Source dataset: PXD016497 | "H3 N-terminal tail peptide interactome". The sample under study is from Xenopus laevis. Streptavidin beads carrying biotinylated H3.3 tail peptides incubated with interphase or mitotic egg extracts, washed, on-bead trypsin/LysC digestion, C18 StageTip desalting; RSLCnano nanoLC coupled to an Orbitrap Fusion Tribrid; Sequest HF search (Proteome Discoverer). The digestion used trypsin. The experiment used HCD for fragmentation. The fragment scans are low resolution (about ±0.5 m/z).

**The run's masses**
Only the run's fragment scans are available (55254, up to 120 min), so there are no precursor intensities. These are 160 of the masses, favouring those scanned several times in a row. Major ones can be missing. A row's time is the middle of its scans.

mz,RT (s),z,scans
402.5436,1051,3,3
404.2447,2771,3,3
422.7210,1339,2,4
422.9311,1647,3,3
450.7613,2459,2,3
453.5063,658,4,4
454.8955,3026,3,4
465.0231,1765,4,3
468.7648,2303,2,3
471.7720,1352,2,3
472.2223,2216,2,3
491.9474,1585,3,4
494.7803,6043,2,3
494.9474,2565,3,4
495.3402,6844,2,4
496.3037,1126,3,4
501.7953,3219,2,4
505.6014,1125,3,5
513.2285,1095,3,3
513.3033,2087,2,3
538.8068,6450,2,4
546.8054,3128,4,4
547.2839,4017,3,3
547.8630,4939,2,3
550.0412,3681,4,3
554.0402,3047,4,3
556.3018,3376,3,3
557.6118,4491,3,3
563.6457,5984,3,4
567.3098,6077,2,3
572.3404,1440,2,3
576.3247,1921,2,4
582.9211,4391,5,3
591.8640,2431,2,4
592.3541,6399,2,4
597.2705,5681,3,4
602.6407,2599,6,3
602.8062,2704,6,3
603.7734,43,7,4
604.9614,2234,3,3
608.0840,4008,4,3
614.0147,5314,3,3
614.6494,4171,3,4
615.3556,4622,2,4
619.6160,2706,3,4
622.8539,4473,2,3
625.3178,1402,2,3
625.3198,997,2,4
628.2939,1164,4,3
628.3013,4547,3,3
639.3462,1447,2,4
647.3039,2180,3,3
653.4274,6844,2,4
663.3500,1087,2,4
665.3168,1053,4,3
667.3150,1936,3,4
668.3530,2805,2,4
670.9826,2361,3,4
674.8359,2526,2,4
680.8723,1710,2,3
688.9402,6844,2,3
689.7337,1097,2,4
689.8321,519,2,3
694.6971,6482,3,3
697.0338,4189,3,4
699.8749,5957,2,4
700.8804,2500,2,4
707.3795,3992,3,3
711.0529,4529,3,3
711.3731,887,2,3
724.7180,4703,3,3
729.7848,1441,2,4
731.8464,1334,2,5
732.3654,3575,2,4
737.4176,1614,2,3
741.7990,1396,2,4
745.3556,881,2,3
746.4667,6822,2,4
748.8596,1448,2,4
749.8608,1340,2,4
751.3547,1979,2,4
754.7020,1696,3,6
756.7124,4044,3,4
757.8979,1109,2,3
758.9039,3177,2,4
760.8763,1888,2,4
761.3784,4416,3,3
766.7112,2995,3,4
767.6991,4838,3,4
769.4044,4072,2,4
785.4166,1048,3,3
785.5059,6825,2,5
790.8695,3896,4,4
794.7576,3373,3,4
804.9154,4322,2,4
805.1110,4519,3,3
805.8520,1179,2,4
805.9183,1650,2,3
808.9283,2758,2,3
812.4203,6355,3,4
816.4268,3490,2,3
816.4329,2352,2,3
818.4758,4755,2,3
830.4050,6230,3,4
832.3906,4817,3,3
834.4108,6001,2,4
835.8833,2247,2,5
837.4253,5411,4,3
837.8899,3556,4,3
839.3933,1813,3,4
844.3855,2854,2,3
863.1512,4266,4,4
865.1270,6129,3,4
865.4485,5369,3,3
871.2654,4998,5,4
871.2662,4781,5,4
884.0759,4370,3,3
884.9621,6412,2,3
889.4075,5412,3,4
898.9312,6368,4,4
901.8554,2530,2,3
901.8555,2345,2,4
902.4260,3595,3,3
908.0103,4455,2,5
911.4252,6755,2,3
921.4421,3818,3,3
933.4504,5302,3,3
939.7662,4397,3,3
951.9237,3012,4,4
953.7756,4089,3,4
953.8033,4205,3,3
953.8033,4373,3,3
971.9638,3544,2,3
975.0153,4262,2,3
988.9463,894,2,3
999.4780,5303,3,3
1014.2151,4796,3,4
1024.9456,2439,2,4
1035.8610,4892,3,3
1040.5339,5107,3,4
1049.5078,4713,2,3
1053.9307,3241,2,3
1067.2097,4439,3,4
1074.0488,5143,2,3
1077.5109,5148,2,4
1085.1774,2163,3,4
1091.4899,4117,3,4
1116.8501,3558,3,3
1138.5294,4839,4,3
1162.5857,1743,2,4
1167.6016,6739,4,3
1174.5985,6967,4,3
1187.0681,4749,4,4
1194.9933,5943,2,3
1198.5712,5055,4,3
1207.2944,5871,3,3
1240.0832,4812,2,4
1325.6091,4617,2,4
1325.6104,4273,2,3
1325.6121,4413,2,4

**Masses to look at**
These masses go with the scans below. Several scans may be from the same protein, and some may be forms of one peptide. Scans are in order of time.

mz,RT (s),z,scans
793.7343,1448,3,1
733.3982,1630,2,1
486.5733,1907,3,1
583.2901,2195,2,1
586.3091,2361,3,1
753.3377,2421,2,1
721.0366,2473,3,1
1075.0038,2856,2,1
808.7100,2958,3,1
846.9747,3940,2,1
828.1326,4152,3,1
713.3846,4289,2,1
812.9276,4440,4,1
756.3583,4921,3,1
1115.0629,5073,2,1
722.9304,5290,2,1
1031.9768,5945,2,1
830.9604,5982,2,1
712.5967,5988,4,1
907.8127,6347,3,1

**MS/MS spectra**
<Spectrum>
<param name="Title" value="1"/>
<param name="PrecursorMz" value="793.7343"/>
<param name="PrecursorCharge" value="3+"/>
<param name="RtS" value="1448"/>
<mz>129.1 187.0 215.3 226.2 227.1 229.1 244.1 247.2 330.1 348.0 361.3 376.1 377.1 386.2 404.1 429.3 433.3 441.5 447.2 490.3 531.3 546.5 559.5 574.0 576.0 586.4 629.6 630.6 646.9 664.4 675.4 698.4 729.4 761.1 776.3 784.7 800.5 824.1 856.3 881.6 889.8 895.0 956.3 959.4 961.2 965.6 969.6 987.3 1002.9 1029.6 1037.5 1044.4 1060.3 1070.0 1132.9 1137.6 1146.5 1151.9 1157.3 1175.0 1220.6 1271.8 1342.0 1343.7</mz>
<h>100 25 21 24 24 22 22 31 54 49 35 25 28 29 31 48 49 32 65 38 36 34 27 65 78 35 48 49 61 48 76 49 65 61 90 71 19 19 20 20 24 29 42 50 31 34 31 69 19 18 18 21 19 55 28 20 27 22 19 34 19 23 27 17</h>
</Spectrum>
Annotated peaks:
129.1 y(1)-H2O
576.0 b(12)(2+)
987.3 y(8)
729.4 y(6)
961.2 y(16)(2+)
889.8 b(17)(2+)
244.1 y(4)(2+)
1060.3 b(20)(2+) or y(19)(2+)
Plausible peptides:
1. GSDGAASSYQVKQLEEQNARLK: 0.55
2. none of these: 0.45
From: Dynactin subunit 1 (dctn1, Q6PCJ1), if the peptide is right

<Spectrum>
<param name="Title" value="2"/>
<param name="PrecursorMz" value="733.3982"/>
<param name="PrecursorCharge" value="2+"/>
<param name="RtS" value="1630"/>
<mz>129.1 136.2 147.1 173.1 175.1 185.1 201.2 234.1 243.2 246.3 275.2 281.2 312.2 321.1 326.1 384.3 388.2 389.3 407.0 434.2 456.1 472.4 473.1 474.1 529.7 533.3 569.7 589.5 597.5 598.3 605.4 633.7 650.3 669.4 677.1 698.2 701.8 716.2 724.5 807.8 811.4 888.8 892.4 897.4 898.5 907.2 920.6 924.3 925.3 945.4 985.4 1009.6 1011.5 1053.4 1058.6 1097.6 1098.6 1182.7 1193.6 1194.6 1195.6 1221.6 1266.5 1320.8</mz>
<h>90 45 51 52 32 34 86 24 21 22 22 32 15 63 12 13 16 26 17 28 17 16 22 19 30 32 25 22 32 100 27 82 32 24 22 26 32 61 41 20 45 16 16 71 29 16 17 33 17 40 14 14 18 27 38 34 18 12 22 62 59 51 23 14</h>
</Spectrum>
Annotated peaks:
129.1 y(1)-H2O
201.2 b(2)
633.7 y(12)(2+)
897.4 y(8)
1194.6 y(11)
1195.6 y(11) iso1
173.1 a(2)
147.1 y(1)
136.2 imm. Y
724.5 parent-H2O(2+)
945.4 b(10)-H2O
1097.6 y(10)
898.5 y(8) iso1
275.2 y(2)
1098.6 y(10) iso1
456.1 b(5)
388.2 y(3)
Plausible peptides:
1. SIAPSIYGSSDIKK: 0.99
From: DNA replication licensing factor mcm5-A (mcm5-a, P55862)

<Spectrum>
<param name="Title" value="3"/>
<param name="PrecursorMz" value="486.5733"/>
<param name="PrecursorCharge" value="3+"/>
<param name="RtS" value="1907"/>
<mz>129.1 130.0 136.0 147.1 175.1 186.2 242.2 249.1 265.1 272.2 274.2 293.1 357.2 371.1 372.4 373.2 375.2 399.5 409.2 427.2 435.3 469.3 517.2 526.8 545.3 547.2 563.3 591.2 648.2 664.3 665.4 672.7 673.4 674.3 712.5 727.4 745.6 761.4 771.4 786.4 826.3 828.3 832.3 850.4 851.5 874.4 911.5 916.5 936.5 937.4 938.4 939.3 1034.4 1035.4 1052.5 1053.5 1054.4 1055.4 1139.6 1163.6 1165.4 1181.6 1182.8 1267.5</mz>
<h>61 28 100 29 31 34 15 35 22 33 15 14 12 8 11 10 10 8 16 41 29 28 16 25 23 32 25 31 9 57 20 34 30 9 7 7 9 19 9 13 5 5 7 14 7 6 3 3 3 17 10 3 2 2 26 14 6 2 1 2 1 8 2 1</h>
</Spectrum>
Annotated peaks:
136.0 imm. Y
664.3 y(5)
249.1 a(2)
672.7 y(10)(2+)
272.2 y(2)
175.1 y(1)
591.2 y(9)(2+)
435.3 y(3)
469.3 y(7)(2+)
1052.5 y(8)
563.3 y(4)
526.8 y(8)(2+)
545.3 y(4)-H2O
665.4 y(5) iso1
937.4 y(7)
850.4 y(6)
1053.5 y(8) iso1
938.4 y(7) iso1
1181.6 y(9)
851.5 y(6) iso1
1035.4 y(8)-NH3
1163.6 y(9)-H2O
Plausible peptides:
1. IYEDSWTKYPR: 0.99
From: N-alpha-acetyltransferase 15, NatA auxiliary subunit (XELAEV_18005568mg, A0A974DZH3)

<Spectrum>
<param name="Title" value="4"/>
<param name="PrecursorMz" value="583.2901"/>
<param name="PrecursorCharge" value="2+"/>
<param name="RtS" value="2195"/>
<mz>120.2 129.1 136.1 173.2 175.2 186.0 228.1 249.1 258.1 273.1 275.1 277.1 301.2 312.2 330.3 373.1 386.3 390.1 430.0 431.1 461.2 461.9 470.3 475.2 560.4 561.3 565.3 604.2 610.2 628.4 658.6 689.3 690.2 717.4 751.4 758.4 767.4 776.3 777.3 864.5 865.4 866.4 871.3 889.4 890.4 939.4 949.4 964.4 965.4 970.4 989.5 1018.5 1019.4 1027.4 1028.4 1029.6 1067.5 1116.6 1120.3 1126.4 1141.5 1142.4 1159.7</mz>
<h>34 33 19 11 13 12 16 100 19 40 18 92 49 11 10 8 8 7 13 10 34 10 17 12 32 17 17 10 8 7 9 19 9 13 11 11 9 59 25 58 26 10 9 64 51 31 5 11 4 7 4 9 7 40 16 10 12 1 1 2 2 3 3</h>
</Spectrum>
Annotated peaks:
249.1 a(2)
277.1 b(2)
889.4 y(8)
776.3 y(7)
461.2 y(4)
129.1 y(1)-H2O
560.4 y(5)
777.3 y(7) iso1
689.3 y(6)
258.1 y(2)-NH3
275.1 y(2)
690.2 y(6) iso1
1018.5 y(9)
871.3 y(8)-H2O
373.1 b(3)-NH3
386.3 y(3)-H2O
1019.4 b(9)
390.1 b(3)
Plausible peptides:
1. FELSEVGEQK: 0.99
From: Dynactin subunit 1 (dctn1, Q6PCJ1)

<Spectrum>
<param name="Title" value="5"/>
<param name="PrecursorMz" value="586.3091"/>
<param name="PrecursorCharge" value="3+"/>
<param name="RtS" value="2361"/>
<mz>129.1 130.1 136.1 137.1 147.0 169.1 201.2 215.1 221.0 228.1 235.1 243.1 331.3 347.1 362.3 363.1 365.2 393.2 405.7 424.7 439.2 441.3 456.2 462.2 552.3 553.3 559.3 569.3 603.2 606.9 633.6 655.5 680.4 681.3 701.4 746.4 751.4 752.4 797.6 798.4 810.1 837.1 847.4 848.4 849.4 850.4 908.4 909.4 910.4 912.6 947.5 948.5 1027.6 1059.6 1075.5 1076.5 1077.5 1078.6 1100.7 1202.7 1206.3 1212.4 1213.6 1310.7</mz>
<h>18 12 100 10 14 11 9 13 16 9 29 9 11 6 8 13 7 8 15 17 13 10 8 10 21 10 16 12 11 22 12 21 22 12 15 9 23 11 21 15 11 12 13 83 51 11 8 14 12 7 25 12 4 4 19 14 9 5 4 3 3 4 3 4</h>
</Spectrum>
Annotated peaks:
136.1 imm. Y
848.4 y(7)
849.4 y(7) iso1
947.5 y(8)
751.4 y(6)
680.4 y(5)
606.9 y(10)(2+)
552.3 y(4)
655.5 y(11)(2+)
797.6 y(14)(2+)
1075.5 y(9)
424.7 y(7)(2+)
221.0 b(2)
405.7 b(7)(2+)
1076.5 y(9) iso1
909.4 b(8)
439.2 y(3)
681.3 y(5) iso1
948.5 y(8) iso1
603.2 b(11)(2+)
752.4 y(6) iso1
553.3 y(4) iso1
1059.6 b(10)-H2O
Plausible peptides:
1. YGINPHQVPAQIYTR: 0.99
From: Bifunctional purine biosynthesis protein ATIC (LOC443576, Q6ING0)

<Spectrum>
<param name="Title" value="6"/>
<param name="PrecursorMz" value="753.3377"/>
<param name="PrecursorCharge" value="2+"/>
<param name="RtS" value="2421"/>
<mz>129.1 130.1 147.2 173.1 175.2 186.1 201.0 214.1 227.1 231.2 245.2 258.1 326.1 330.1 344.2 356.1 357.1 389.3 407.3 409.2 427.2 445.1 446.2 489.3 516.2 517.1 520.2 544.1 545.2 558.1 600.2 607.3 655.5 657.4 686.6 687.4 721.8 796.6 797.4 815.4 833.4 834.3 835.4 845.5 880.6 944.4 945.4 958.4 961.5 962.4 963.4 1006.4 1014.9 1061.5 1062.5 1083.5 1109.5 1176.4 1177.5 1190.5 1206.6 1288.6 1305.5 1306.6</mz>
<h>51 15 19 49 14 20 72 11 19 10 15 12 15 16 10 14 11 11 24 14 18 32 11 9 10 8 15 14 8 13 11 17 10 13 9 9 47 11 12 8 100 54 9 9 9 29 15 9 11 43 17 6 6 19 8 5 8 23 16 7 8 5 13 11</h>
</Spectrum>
Annotated peaks:
833.4 y(7)
201.0 b(2)
834.3 y(7) iso1
129.1 y(1)-H2O
173.1 a(2)
962.4 y(8)
445.1 b(4)
944.4 y(8)-H2O
407.3 y(3)
1176.4 y(10)
147.2 y(1)
1061.5 y(9)
427.2 b(4)-H2O
963.4 y(8) iso1
607.3 y(5)
1177.5 y(10) iso1
330.1 b(3)
520.2 y(4)
544.1 b(5)
1305.5 y(11)
258.1 y(2)-H2O
1306.6 y(11) iso1
446.2 b(4) iso1
516.2 a(5)
958.4 a(9)
1062.5 y(9) iso1
1288.6 y(11)-NH3
Plausible peptides:
1. AEEDVEPESIMEK: 0.99
From: Drebrin-like protein A (dbnl-a, Q7ZXQ9) (or a close relative)

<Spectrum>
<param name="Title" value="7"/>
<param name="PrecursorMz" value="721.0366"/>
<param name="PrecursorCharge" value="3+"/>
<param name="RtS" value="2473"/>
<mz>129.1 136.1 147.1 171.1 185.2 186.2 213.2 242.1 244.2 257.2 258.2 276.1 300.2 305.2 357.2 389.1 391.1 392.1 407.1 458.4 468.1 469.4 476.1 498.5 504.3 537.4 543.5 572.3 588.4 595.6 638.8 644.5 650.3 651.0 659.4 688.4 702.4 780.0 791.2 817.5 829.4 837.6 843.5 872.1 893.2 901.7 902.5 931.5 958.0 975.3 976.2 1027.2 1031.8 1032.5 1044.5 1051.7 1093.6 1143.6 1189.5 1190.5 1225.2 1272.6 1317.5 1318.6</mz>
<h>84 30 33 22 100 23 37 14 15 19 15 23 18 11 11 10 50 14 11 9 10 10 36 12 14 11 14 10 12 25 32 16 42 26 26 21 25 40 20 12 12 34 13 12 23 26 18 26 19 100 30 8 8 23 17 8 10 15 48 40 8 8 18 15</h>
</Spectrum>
Annotated peaks:
185.2 a(2)
975.3 y(17)(2+)
129.1 y(1)-H2O
1189.5 y(11)
650.3 y(17)(3+) or y(12)-H2O(2+)
1190.5 y(11) iso1
780.0 y(14)(2+)
213.2 b(2)
476.1 y(5)
837.6 y(15)(2+)
147.1 y(1)
638.8 b(17)(3+)
659.4 y(12)(2+)
901.7 y(16)(2+)
595.6 y(11)(2+)
688.4 a(6) or y(18)(3+)
791.2 y(7)
1317.5 y(12)
1318.6 y(12) iso1
843.5 b(14)(2+)
872.1 b(15)(2+)
305.2 y(3)
1031.8 y(18)(2+)
1051.7 b(9)-H2O
Plausible peptides:
1. VIFQDIKKPDADEWGNGTK: 0.99
From: Ferritin (MGC53066, Q7ZWW3)

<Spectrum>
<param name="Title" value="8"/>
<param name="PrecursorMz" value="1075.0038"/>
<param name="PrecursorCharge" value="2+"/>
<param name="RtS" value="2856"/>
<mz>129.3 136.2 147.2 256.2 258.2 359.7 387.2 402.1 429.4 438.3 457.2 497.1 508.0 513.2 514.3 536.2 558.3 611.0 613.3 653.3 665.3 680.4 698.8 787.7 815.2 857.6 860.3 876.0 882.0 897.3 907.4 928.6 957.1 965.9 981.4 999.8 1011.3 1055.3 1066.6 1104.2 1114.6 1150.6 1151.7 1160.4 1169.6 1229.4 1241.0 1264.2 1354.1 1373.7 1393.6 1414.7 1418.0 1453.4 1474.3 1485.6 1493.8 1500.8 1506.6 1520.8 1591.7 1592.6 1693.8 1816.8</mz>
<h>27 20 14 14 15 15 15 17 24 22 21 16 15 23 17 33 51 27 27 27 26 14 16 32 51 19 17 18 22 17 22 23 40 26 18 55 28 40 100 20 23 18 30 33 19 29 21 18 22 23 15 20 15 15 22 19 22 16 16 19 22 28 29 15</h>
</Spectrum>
Annotated peaks:
999.8 y(8)
815.2 y(6)
558.3 b(5)
957.1 y(16)-H2O(2+)
1229.4 y(10)
613.3 y(4)
965.9 y(16)(2+)
429.4 a(4)
928.6 y(7)
1114.6 y(9)
1591.7 y(13)
457.2 b(4)
136.2 imm. Y
1520.8 y(12)
1150.6 b(10)
1393.6 a(13)
147.2 y(1)
Plausible peptides:
1. AFTHTAQYDDAISDYFRK: 0.99
From: Bifunctional purine biosynthesis protein ATIC (LOC443576, Q6ING0)

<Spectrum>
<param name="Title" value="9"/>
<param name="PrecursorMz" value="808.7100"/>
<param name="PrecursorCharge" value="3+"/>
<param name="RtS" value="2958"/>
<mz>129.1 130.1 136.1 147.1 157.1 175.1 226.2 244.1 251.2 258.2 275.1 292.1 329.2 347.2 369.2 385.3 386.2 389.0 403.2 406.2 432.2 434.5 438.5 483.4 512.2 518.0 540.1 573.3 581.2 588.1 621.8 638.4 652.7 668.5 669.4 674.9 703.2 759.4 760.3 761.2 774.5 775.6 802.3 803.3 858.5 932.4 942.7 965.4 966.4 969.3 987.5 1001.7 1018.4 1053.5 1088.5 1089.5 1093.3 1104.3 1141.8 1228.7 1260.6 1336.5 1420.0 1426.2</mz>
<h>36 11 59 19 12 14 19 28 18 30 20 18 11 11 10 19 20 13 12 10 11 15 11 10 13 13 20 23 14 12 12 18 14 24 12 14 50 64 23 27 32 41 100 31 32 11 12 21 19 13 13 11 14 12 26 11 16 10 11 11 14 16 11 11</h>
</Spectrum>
Annotated peaks:
802.3 b(7)
759.4 y(7)
136.1 imm. Y
703.2 b(6)
129.1 y(1)-H2O
858.5 y(8)
803.3 b(7) iso1
1088.5 y(10)
573.3 y(5)
760.3 y(7) iso1
965.4 b(8)
540.1 b(5)
386.2 y(3)-NH3
275.1 y(2)
147.1 y(1)
385.3 y(3)-H2O
251.2 b(2)
1336.5 b(11)
1093.3 b(9)
512.2 a(5)
987.5 y(9)
403.2 y(3)
1089.5 y(10) iso1
483.4 b(8)(2+)
Plausible peptides:
1. HLDCAYVYQNETEVGEGIQQK: 0.99
From: aldose reductase (akr1b1.S, Q6PAB5)

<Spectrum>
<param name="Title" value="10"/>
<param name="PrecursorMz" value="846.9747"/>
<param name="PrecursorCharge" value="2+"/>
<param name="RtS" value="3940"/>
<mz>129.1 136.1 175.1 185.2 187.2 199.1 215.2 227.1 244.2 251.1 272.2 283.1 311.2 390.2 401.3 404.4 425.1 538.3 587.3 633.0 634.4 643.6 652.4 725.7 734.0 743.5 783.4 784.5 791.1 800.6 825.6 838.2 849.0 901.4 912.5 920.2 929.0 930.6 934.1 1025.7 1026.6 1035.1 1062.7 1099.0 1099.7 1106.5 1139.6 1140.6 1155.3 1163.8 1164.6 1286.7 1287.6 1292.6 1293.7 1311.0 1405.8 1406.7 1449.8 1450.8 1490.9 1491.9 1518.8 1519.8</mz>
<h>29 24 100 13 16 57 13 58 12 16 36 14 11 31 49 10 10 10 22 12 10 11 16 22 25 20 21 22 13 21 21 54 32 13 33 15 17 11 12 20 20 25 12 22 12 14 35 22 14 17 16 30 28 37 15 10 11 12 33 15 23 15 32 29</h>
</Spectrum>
Annotated peaks:
175.1 y(1)
227.1 b(2)
199.1 a(2)
838.2 parent-H2O(2+)
401.3 y(3)
1292.6 b(11)
1139.6 y(10)-NH3
912.5 y(8)-NH3
1518.8 b(13)
390.2 b(3)
1286.7 y(11)-NH3
1519.8 b(13) iso1
1287.6 y(11)-NH3 iso1
734.0 y(12)(2+)
136.1 imm. Y
587.3 y(5)
1140.6 y(10)-NH3 iso1
800.6 y(7)
743.5 y(6)
652.4 y(11)(2+)
1293.7 b(11) iso1
1106.5 b(9)
1406.7 b(12) iso1
1405.8 b(12)
634.4 b(5)-NH3
Plausible peptides:
1. LIYFNLEGRGEILR: 0.99
From: glutathione transferase (hpgds.S, Q7SZA7)

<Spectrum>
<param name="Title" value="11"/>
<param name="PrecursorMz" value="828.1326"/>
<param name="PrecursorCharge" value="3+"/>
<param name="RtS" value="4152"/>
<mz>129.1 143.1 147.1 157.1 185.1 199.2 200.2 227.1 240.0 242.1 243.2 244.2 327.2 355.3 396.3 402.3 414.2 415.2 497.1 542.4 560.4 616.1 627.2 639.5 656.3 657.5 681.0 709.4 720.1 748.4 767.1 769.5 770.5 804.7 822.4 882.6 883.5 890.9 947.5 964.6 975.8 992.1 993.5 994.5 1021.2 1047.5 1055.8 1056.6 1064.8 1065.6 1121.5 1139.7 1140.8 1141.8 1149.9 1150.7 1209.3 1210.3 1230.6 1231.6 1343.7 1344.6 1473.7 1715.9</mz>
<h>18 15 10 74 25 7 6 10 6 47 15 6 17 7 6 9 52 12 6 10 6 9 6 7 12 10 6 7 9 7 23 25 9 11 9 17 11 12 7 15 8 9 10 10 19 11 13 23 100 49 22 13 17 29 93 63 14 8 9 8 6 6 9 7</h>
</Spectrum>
Annotated peaks:
1064.8 y(18)(2+)
1149.9 y(20)(2+)
157.1 a(2)
414.2 y(4)
242.1 b(3)
769.5 y(7)
185.1 b(2)
767.1 y(20)(3+)
1121.5 y(19)(2+)
1021.2 y(17)(2+)
129.1 y(1)-H2O
327.2 a(4)
1140.8 y(20)-H2O(2+)
882.6 y(8)
1139.7 y(10)
1055.8 y(18)-H2O(2+)
415.2 y(4) iso1
656.3 y(6)
890.9 y(15)(2+)
804.7 y(21)(3+)
883.5 y(8) iso1
993.5 y(9)-NH3
542.4 y(5)
147.1 y(1)
1230.6 b(11)
770.5 y(7) iso1
616.1 b(11)(2+)
822.4 parent-H2O(3+)
1231.6 b(11) iso1
355.3 b(4)
1343.7 b(12)
1344.6 b(12) iso1
627.2 y(11)(2+)
681.0 y(17)(3+)
396.3 y(4)-H2O
Plausible peptides:
1. AIGISNFNREQIEQLLNKPGLK: 0.99
From: aldose reductase (akr1b1.S, Q6PAB5)

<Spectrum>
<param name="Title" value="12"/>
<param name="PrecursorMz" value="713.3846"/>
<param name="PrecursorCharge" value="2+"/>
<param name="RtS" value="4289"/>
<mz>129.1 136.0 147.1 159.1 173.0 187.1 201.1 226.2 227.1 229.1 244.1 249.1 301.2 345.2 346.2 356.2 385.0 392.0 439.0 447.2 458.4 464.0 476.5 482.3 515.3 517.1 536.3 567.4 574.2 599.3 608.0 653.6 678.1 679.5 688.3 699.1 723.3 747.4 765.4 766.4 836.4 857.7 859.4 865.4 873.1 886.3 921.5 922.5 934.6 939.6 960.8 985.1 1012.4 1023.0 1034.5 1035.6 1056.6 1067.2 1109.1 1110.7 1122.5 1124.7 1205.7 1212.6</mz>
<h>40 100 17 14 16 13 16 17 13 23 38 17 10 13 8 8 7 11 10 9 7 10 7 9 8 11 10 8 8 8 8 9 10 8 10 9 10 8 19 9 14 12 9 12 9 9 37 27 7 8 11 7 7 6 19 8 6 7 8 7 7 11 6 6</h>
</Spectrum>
Annotated peaks:
136.0 imm. Y
129.1 y(1)-H2O
244.1 y(2)
921.5 y(9)
922.5 y(9) iso1
229.1 b(2)
765.4 y(7)
1034.5 y(10)
226.2 y(2)-H2O
147.1 y(1)
201.1 a(2)
345.2 y(3)
392.0 b(3)
766.4 y(7) iso1
515.3 y(5)
599.3 y(11)(2+)
747.4 y(7)-H2O
1035.6 y(10) iso1
458.4 y(4)
Plausible peptides:
1. LDYLGVSYGLTPK: 0.99
From: RNA cytidine acetyltransferase (NAT10, A0A974D1F3)

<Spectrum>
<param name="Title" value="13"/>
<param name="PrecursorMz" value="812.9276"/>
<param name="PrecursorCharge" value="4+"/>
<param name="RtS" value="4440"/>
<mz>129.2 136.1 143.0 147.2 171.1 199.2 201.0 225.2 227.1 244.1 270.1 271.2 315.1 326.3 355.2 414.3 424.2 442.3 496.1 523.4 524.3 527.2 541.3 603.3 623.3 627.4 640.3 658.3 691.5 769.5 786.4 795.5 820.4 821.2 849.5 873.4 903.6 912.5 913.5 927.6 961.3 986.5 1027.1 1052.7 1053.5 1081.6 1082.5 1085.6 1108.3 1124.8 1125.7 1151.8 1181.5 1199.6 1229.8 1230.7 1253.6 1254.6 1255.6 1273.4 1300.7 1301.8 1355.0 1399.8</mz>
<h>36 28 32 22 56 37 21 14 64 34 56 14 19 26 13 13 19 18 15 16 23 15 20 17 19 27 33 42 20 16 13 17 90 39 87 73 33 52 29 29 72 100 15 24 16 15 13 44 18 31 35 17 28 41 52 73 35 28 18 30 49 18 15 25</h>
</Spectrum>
Annotated peaks:
820.4 y(22)(3+) or y(14)(2+)
270.1 b(3)
171.1 b(2)
1229.8 y(22)(2+)
912.5 y(8)
129.2 y(1)-H2O
1253.6 y(11)
244.1 y(2)
903.6 y(24)(3+)
143.0 a(2)
1124.8 y(20)(2+)
1273.4 y(23)(2+)
913.5 y(8) iso1
1181.5 y(21)(2+)
1254.6 y(11) iso1
136.1 imm. Y
627.4 y(11)(2+)
1052.7 y(18)(2+)
147.2 y(1)
691.5 y(12)(2+)
541.3 b(6)
442.3 a(5)
1027.1 y(28)(3+)
1355.0 y(24)(2+)
355.2 y(3)-H2O
Plausible peptides:
1. GIVVTAYSPLGSPDRPWAKPEDPSLLEEPK: 0.99
From: a variant or close relative of aldose reductase (akr1b1.S, Q6PAB5)

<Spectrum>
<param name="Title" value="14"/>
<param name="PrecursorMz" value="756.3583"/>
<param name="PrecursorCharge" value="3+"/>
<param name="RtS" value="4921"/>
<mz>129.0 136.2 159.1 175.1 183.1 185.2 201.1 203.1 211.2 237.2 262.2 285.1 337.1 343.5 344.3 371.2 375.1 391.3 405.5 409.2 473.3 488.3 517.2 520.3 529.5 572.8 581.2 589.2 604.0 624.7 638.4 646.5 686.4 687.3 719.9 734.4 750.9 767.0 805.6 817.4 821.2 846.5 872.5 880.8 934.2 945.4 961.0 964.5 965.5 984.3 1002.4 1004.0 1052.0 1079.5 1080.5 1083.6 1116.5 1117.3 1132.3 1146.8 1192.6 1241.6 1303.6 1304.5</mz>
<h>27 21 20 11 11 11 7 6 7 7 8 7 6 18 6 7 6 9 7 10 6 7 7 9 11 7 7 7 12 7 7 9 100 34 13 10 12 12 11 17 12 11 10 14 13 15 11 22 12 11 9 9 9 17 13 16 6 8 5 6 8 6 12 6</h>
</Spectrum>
Annotated peaks:
686.4 y(6)
687.3 y(6) iso1
964.5 y(8)
159.1 imm. W
817.4 y(7)
1079.5 y(9)
1080.5 y(9) iso1
965.5 y(8) iso1
1303.6 b(11)
175.1 y(1)
409.2 y(7)(2+)
646.5 b(5)
1192.6 y(10)
262.2 y(2)
589.2 y(5)
488.3 y(4)
1304.5 b(11) iso1
375.1 y(3)
Plausible peptides:
1. WDDTKGEENIDFMPTILSR: 0.99
From: DNA replication licensing factor mcm5-A (mcm5-a, P55862) (or a close relative)

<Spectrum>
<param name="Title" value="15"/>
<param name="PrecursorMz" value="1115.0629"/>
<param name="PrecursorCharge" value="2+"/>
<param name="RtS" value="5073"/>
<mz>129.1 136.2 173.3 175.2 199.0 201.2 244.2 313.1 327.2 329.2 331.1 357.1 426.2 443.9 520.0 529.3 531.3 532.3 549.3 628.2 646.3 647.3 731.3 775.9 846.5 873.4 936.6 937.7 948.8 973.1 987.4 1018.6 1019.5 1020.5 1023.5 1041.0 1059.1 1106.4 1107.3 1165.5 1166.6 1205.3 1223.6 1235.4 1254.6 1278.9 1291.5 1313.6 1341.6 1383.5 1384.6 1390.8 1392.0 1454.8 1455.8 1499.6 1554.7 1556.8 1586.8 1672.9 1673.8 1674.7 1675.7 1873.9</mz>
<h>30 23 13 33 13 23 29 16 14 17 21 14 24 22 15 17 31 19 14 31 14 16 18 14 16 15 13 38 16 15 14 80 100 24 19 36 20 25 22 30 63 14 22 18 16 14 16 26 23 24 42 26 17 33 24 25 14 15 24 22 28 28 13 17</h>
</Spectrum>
Annotated peaks:
1018.6 y(8)
175.2 y(1)
531.3 y(4)
1165.5 y(9)
1673.8 y(14) iso1
426.2 b(5)-H2O
1455.8 b(14)
201.2 b(2)
1672.9 y(14)
731.3 b(8)
529.3 a(6)
329.2 a(4)
846.5 b(9)
357.1 b(4)
646.3 y(5)
Plausible peptides:
1. LSGVSLSSDAFFPFKDNLER: 0.99
From: Bifunctional purine biosynthesis protein ATIC (LOC443576, Q6ING0)

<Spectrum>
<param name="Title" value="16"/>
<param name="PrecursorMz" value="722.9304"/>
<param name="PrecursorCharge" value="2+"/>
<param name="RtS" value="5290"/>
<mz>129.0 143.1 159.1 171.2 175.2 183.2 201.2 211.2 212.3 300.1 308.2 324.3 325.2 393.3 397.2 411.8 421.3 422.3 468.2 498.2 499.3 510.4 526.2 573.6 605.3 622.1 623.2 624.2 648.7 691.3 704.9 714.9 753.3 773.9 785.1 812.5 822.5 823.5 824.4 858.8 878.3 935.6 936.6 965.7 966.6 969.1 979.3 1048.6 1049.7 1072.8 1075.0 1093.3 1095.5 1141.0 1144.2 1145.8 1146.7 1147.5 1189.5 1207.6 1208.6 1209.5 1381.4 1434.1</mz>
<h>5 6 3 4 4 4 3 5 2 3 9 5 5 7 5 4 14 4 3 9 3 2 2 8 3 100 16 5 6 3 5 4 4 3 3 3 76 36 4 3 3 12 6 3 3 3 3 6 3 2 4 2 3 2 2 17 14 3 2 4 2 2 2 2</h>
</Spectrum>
Annotated peaks:
622.1 y(11)(2+)
822.5 y(7)
823.5 y(7) iso1
1145.8 y(10)
1146.7 y(10) iso1
935.6 y(8)
498.2 y(4)
573.6 y(10)(2+)
936.6 y(8) iso1
1048.6 y(9)
397.2 b(4)
411.8 y(7)(2+)
300.1 b(3)
605.3 b(6)-H2O
499.3 y(4) iso1
1049.7 y(9) iso1
510.4 b(5)
Plausible peptides:
1. SDPPLLPQVPILR: 0.99
From: Gem-associated protein 7 (gemin7.S, A0A1L8F3K0)

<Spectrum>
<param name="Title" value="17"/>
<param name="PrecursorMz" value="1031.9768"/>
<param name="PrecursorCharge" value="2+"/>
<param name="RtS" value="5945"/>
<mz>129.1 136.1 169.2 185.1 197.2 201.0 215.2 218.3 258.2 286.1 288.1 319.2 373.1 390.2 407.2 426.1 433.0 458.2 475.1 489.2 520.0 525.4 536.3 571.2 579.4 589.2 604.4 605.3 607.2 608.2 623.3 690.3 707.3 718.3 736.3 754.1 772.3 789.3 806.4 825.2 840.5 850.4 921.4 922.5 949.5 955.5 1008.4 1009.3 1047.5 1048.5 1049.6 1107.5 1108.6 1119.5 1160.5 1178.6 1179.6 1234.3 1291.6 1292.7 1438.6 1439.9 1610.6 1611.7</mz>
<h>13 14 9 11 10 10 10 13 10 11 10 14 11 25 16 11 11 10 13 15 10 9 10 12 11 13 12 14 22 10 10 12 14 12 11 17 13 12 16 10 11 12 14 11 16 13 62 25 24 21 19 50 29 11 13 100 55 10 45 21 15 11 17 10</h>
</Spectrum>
Annotated peaks:
1178.6 y(12)
1008.4 y(10)
1179.6 y(12) iso1
1107.5 y(11)
1291.6 y(13)
1108.6 y(11) iso1
1009.3 y(10) iso1
390.2 y(4)
607.2 b(6)-H2O
1292.7 y(13) iso1
1610.6 y(16)
806.4 y(8)
1438.6 y(14)
489.2 y(5)
319.2 y(3)
707.3 y(7)
921.4 y(9)
1160.5 y(12)-H2O
129.1 y(1)-H2O
772.3 b(7)
690.3 y(7)-NH3
604.4 y(6)
789.3 y(8)-NH3
373.1 y(4)-NH3
608.2 b(6)-H2O iso1
1611.7 y(16) iso1
201.0 b(2)-H2O or y(2)-NH3
288.1 b(3)-H2O
Plausible peptides:
1. MSSFGDFIAVSDVCDVATAK: 0.99
From: Bifunctional purine biosynthesis protein ATIC (LOC443576, Q6ING0)

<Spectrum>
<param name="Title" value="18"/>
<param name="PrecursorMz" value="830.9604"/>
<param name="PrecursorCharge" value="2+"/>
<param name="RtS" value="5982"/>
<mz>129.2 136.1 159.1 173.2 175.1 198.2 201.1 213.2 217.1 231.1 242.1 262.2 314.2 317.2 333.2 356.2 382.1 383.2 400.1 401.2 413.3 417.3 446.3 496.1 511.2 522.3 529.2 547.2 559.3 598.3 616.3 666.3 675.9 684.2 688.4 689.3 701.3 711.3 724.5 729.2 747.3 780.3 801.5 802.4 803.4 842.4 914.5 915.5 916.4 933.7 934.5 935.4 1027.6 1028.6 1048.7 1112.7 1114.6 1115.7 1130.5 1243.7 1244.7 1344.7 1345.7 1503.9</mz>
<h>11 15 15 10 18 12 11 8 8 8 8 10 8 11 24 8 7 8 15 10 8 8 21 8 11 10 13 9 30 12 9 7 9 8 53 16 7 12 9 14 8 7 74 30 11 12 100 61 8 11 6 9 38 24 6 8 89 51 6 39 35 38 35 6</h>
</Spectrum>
Annotated peaks:
914.5 y(8)
1114.6 y(10)
801.5 y(7)
915.5 y(8) iso1
688.4 y(6)
1115.7 y(10) iso1
1243.7 y(11)
1344.7 y(12)
1027.6 y(9)
1244.7 y(11) iso1
1345.7 y(12) iso1
802.4 y(7) iso1
559.3 y(5)
1028.6 y(9) iso1
333.2 y(3)
446.3 y(4)
175.1 y(1)
689.3 y(6) iso1
159.1 b(2)
400.1 b(5)-H2O
729.2 b(8)-H2O
529.2 b(6)-H2O
842.4 b(9)-H2O
198.2 b(3)-H2O
317.2 b(4)
262.2 y(2)
547.2 b(6)
616.3 b(7)-H2O
747.3 b(8)
Plausible peptides:
1. GTGTTESILIEILASR: 0.99
From: Annexin (anxa3.L, Q6GQ58)

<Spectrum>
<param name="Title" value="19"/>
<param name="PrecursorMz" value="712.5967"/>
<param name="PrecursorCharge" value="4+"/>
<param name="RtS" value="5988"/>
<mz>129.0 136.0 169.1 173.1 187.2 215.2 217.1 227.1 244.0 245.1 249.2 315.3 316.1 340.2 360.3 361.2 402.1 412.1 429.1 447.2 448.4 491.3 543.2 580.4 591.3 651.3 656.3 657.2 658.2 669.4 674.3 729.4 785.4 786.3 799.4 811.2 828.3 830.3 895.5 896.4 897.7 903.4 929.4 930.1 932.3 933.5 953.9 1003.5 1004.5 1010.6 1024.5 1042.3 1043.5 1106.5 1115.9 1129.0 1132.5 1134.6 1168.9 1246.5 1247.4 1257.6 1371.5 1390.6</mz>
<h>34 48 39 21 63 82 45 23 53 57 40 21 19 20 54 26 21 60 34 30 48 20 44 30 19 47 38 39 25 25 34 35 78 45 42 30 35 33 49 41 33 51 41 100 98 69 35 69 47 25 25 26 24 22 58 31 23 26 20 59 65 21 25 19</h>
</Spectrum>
Annotated peaks:
932.3 y(8)
215.2 b(2)
785.4 y(7)
1003.5 y(9)
933.5 y(8) iso1
187.2 a(2)
412.1 y(4)
1246.5 y(11)
903.4 y(16)(2+)
1004.5 y(9) iso1
786.3 y(7) iso1
543.2 y(5)
929.4 b(8)
656.3 y(6)
828.3 b(7)
674.3 y(18)(3+)
129.0 y(1)-H2O
1042.3 b(9)
1024.5 b(9)-H2O
1010.6 y(18)(2+)
1132.5 y(10)
491.3 b(4)
Plausible peptides:
1. VDEFVTHTLPFDSINEAFELMHAGK: 0.99
From: S-(hydroxymethyl)glutathione dehydrogenase (adh5.L, Q4V813)

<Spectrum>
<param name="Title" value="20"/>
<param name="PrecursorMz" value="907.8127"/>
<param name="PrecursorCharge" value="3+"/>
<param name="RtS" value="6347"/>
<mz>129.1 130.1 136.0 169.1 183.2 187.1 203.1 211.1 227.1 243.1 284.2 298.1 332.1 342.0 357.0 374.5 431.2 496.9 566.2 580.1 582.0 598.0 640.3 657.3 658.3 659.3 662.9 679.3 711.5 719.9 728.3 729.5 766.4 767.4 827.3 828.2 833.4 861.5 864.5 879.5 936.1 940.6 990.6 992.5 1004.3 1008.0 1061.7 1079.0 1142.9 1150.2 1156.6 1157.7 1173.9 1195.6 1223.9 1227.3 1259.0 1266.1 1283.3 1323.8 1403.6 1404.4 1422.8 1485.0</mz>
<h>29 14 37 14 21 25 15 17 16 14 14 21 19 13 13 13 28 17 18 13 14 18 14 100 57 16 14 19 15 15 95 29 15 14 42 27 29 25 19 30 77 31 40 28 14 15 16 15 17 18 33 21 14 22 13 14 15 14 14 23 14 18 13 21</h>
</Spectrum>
Annotated peaks:
657.3 y(6)
728.3 y(7)
827.3 y(8) or b(15)(2+)
940.6 y(9)
879.5 b(8)
129.1 y(1)-H2O
729.5 y(7) iso1
992.5 b(9)
861.5 b(8)-H2O
1323.8 b(12)
679.3 b(6)
598.0 b(11)(2+)
566.2 b(5)
496.9 b(9)(2+)
211.1 a(2)
766.4 b(7)
1079.0 y(20)(2+)
640.3 y(6)-NH3
243.1 y(2)-NH3
1422.8 b(13)
Plausible peptides:
1. HTVEVLSLLSDEVETELVAPGENLK: 0.99
From: Tr-type G domain-containing protein (XELAEV_18045172mg, A0A974H4G5)

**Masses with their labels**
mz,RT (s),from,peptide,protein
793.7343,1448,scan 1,GSDGAASSYQVKQLEEQNARLK (uncertain),"dctn1, if the peptide is right"
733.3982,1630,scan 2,SIAPSIYGSSDIKK,mcm5-a
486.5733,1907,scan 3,IYEDSWTKYPR,"N-alpha-acetyltransferase 15, NatA auxiliary subunit (A0A974DZH3)"
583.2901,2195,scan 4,FELSEVGEQK,dctn1
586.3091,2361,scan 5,YGINPHQVPAQIYTR,Bifunctional purine biosynthesis protein ATIC (Q6ING0)
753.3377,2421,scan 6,AEEDVEPESIMEK,dbnl-a (or a close relative)
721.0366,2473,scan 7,VIFQDIKKPDADEWGNGTK,Ferritin (Q7ZWW3)
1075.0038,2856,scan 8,AFTHTAQYDDAISDYFRK,Bifunctional purine biosynthesis protein ATIC (Q6ING0)
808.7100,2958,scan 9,HLDCAYVYQNETEVGEGIQQK,akr1b1.S
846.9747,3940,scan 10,LIYFNLEGRGEILR,hpgds.S
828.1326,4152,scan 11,AIGISNFNREQIEQLLNKPGLK,akr1b1.S
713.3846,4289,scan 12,LDYLGVSYGLTPK,NAT10
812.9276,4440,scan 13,GIVVTAYSPLGSPDRPWAKPEDPSLLEEPK,a variant or close relative of akr1b1.S
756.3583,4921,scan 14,WDDTKGEENIDFMPTILSR,mcm5-a (or a close relative)
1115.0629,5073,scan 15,LSGVSLSSDAFFPFKDNLER,Bifunctional purine biosynthesis protein ATIC (Q6ING0)
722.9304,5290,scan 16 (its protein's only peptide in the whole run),SDPPLLPQVPILR,gemin7.S (rests on one peptide)
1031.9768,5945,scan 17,MSSFGDFIAVSDVCDVATAK,Bifunctional purine biosynthesis protein ATIC (Q6ING0)
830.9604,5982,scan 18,GTGTTESILIEILASR,anxa3.L
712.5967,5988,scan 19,VDEFVTHTLPFDSINEAFELMHAGK,adh5.L
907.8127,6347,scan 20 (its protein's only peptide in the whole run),HTVEVLSLLSDEVETELVAPGENLK,Tr-type G domain-containing protein (A0A974H4G5) (rests on one peptide)

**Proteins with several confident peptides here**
- Scans 2 and 14: 2 peptides of DNA replication licensing factor mcm5-A (mcm5-a, P55862). These scans cover residues 339-352 and 496-514 of its 735 residues. 1 of the peptides could also come from a close relative.
- Scans 5, 8, 15 and 17: 4 peptides of Bifunctional purine biosynthesis protein ATIC (LOC443576, Q6ING0). These scans cover residues 180-197, 210-224, 314-333 and 532-551 of its 593 residues.
- Scans 9, 11 and 13: 3 peptides of aldose reductase (akr1b1.S, Q6PAB5) or of its close relatives.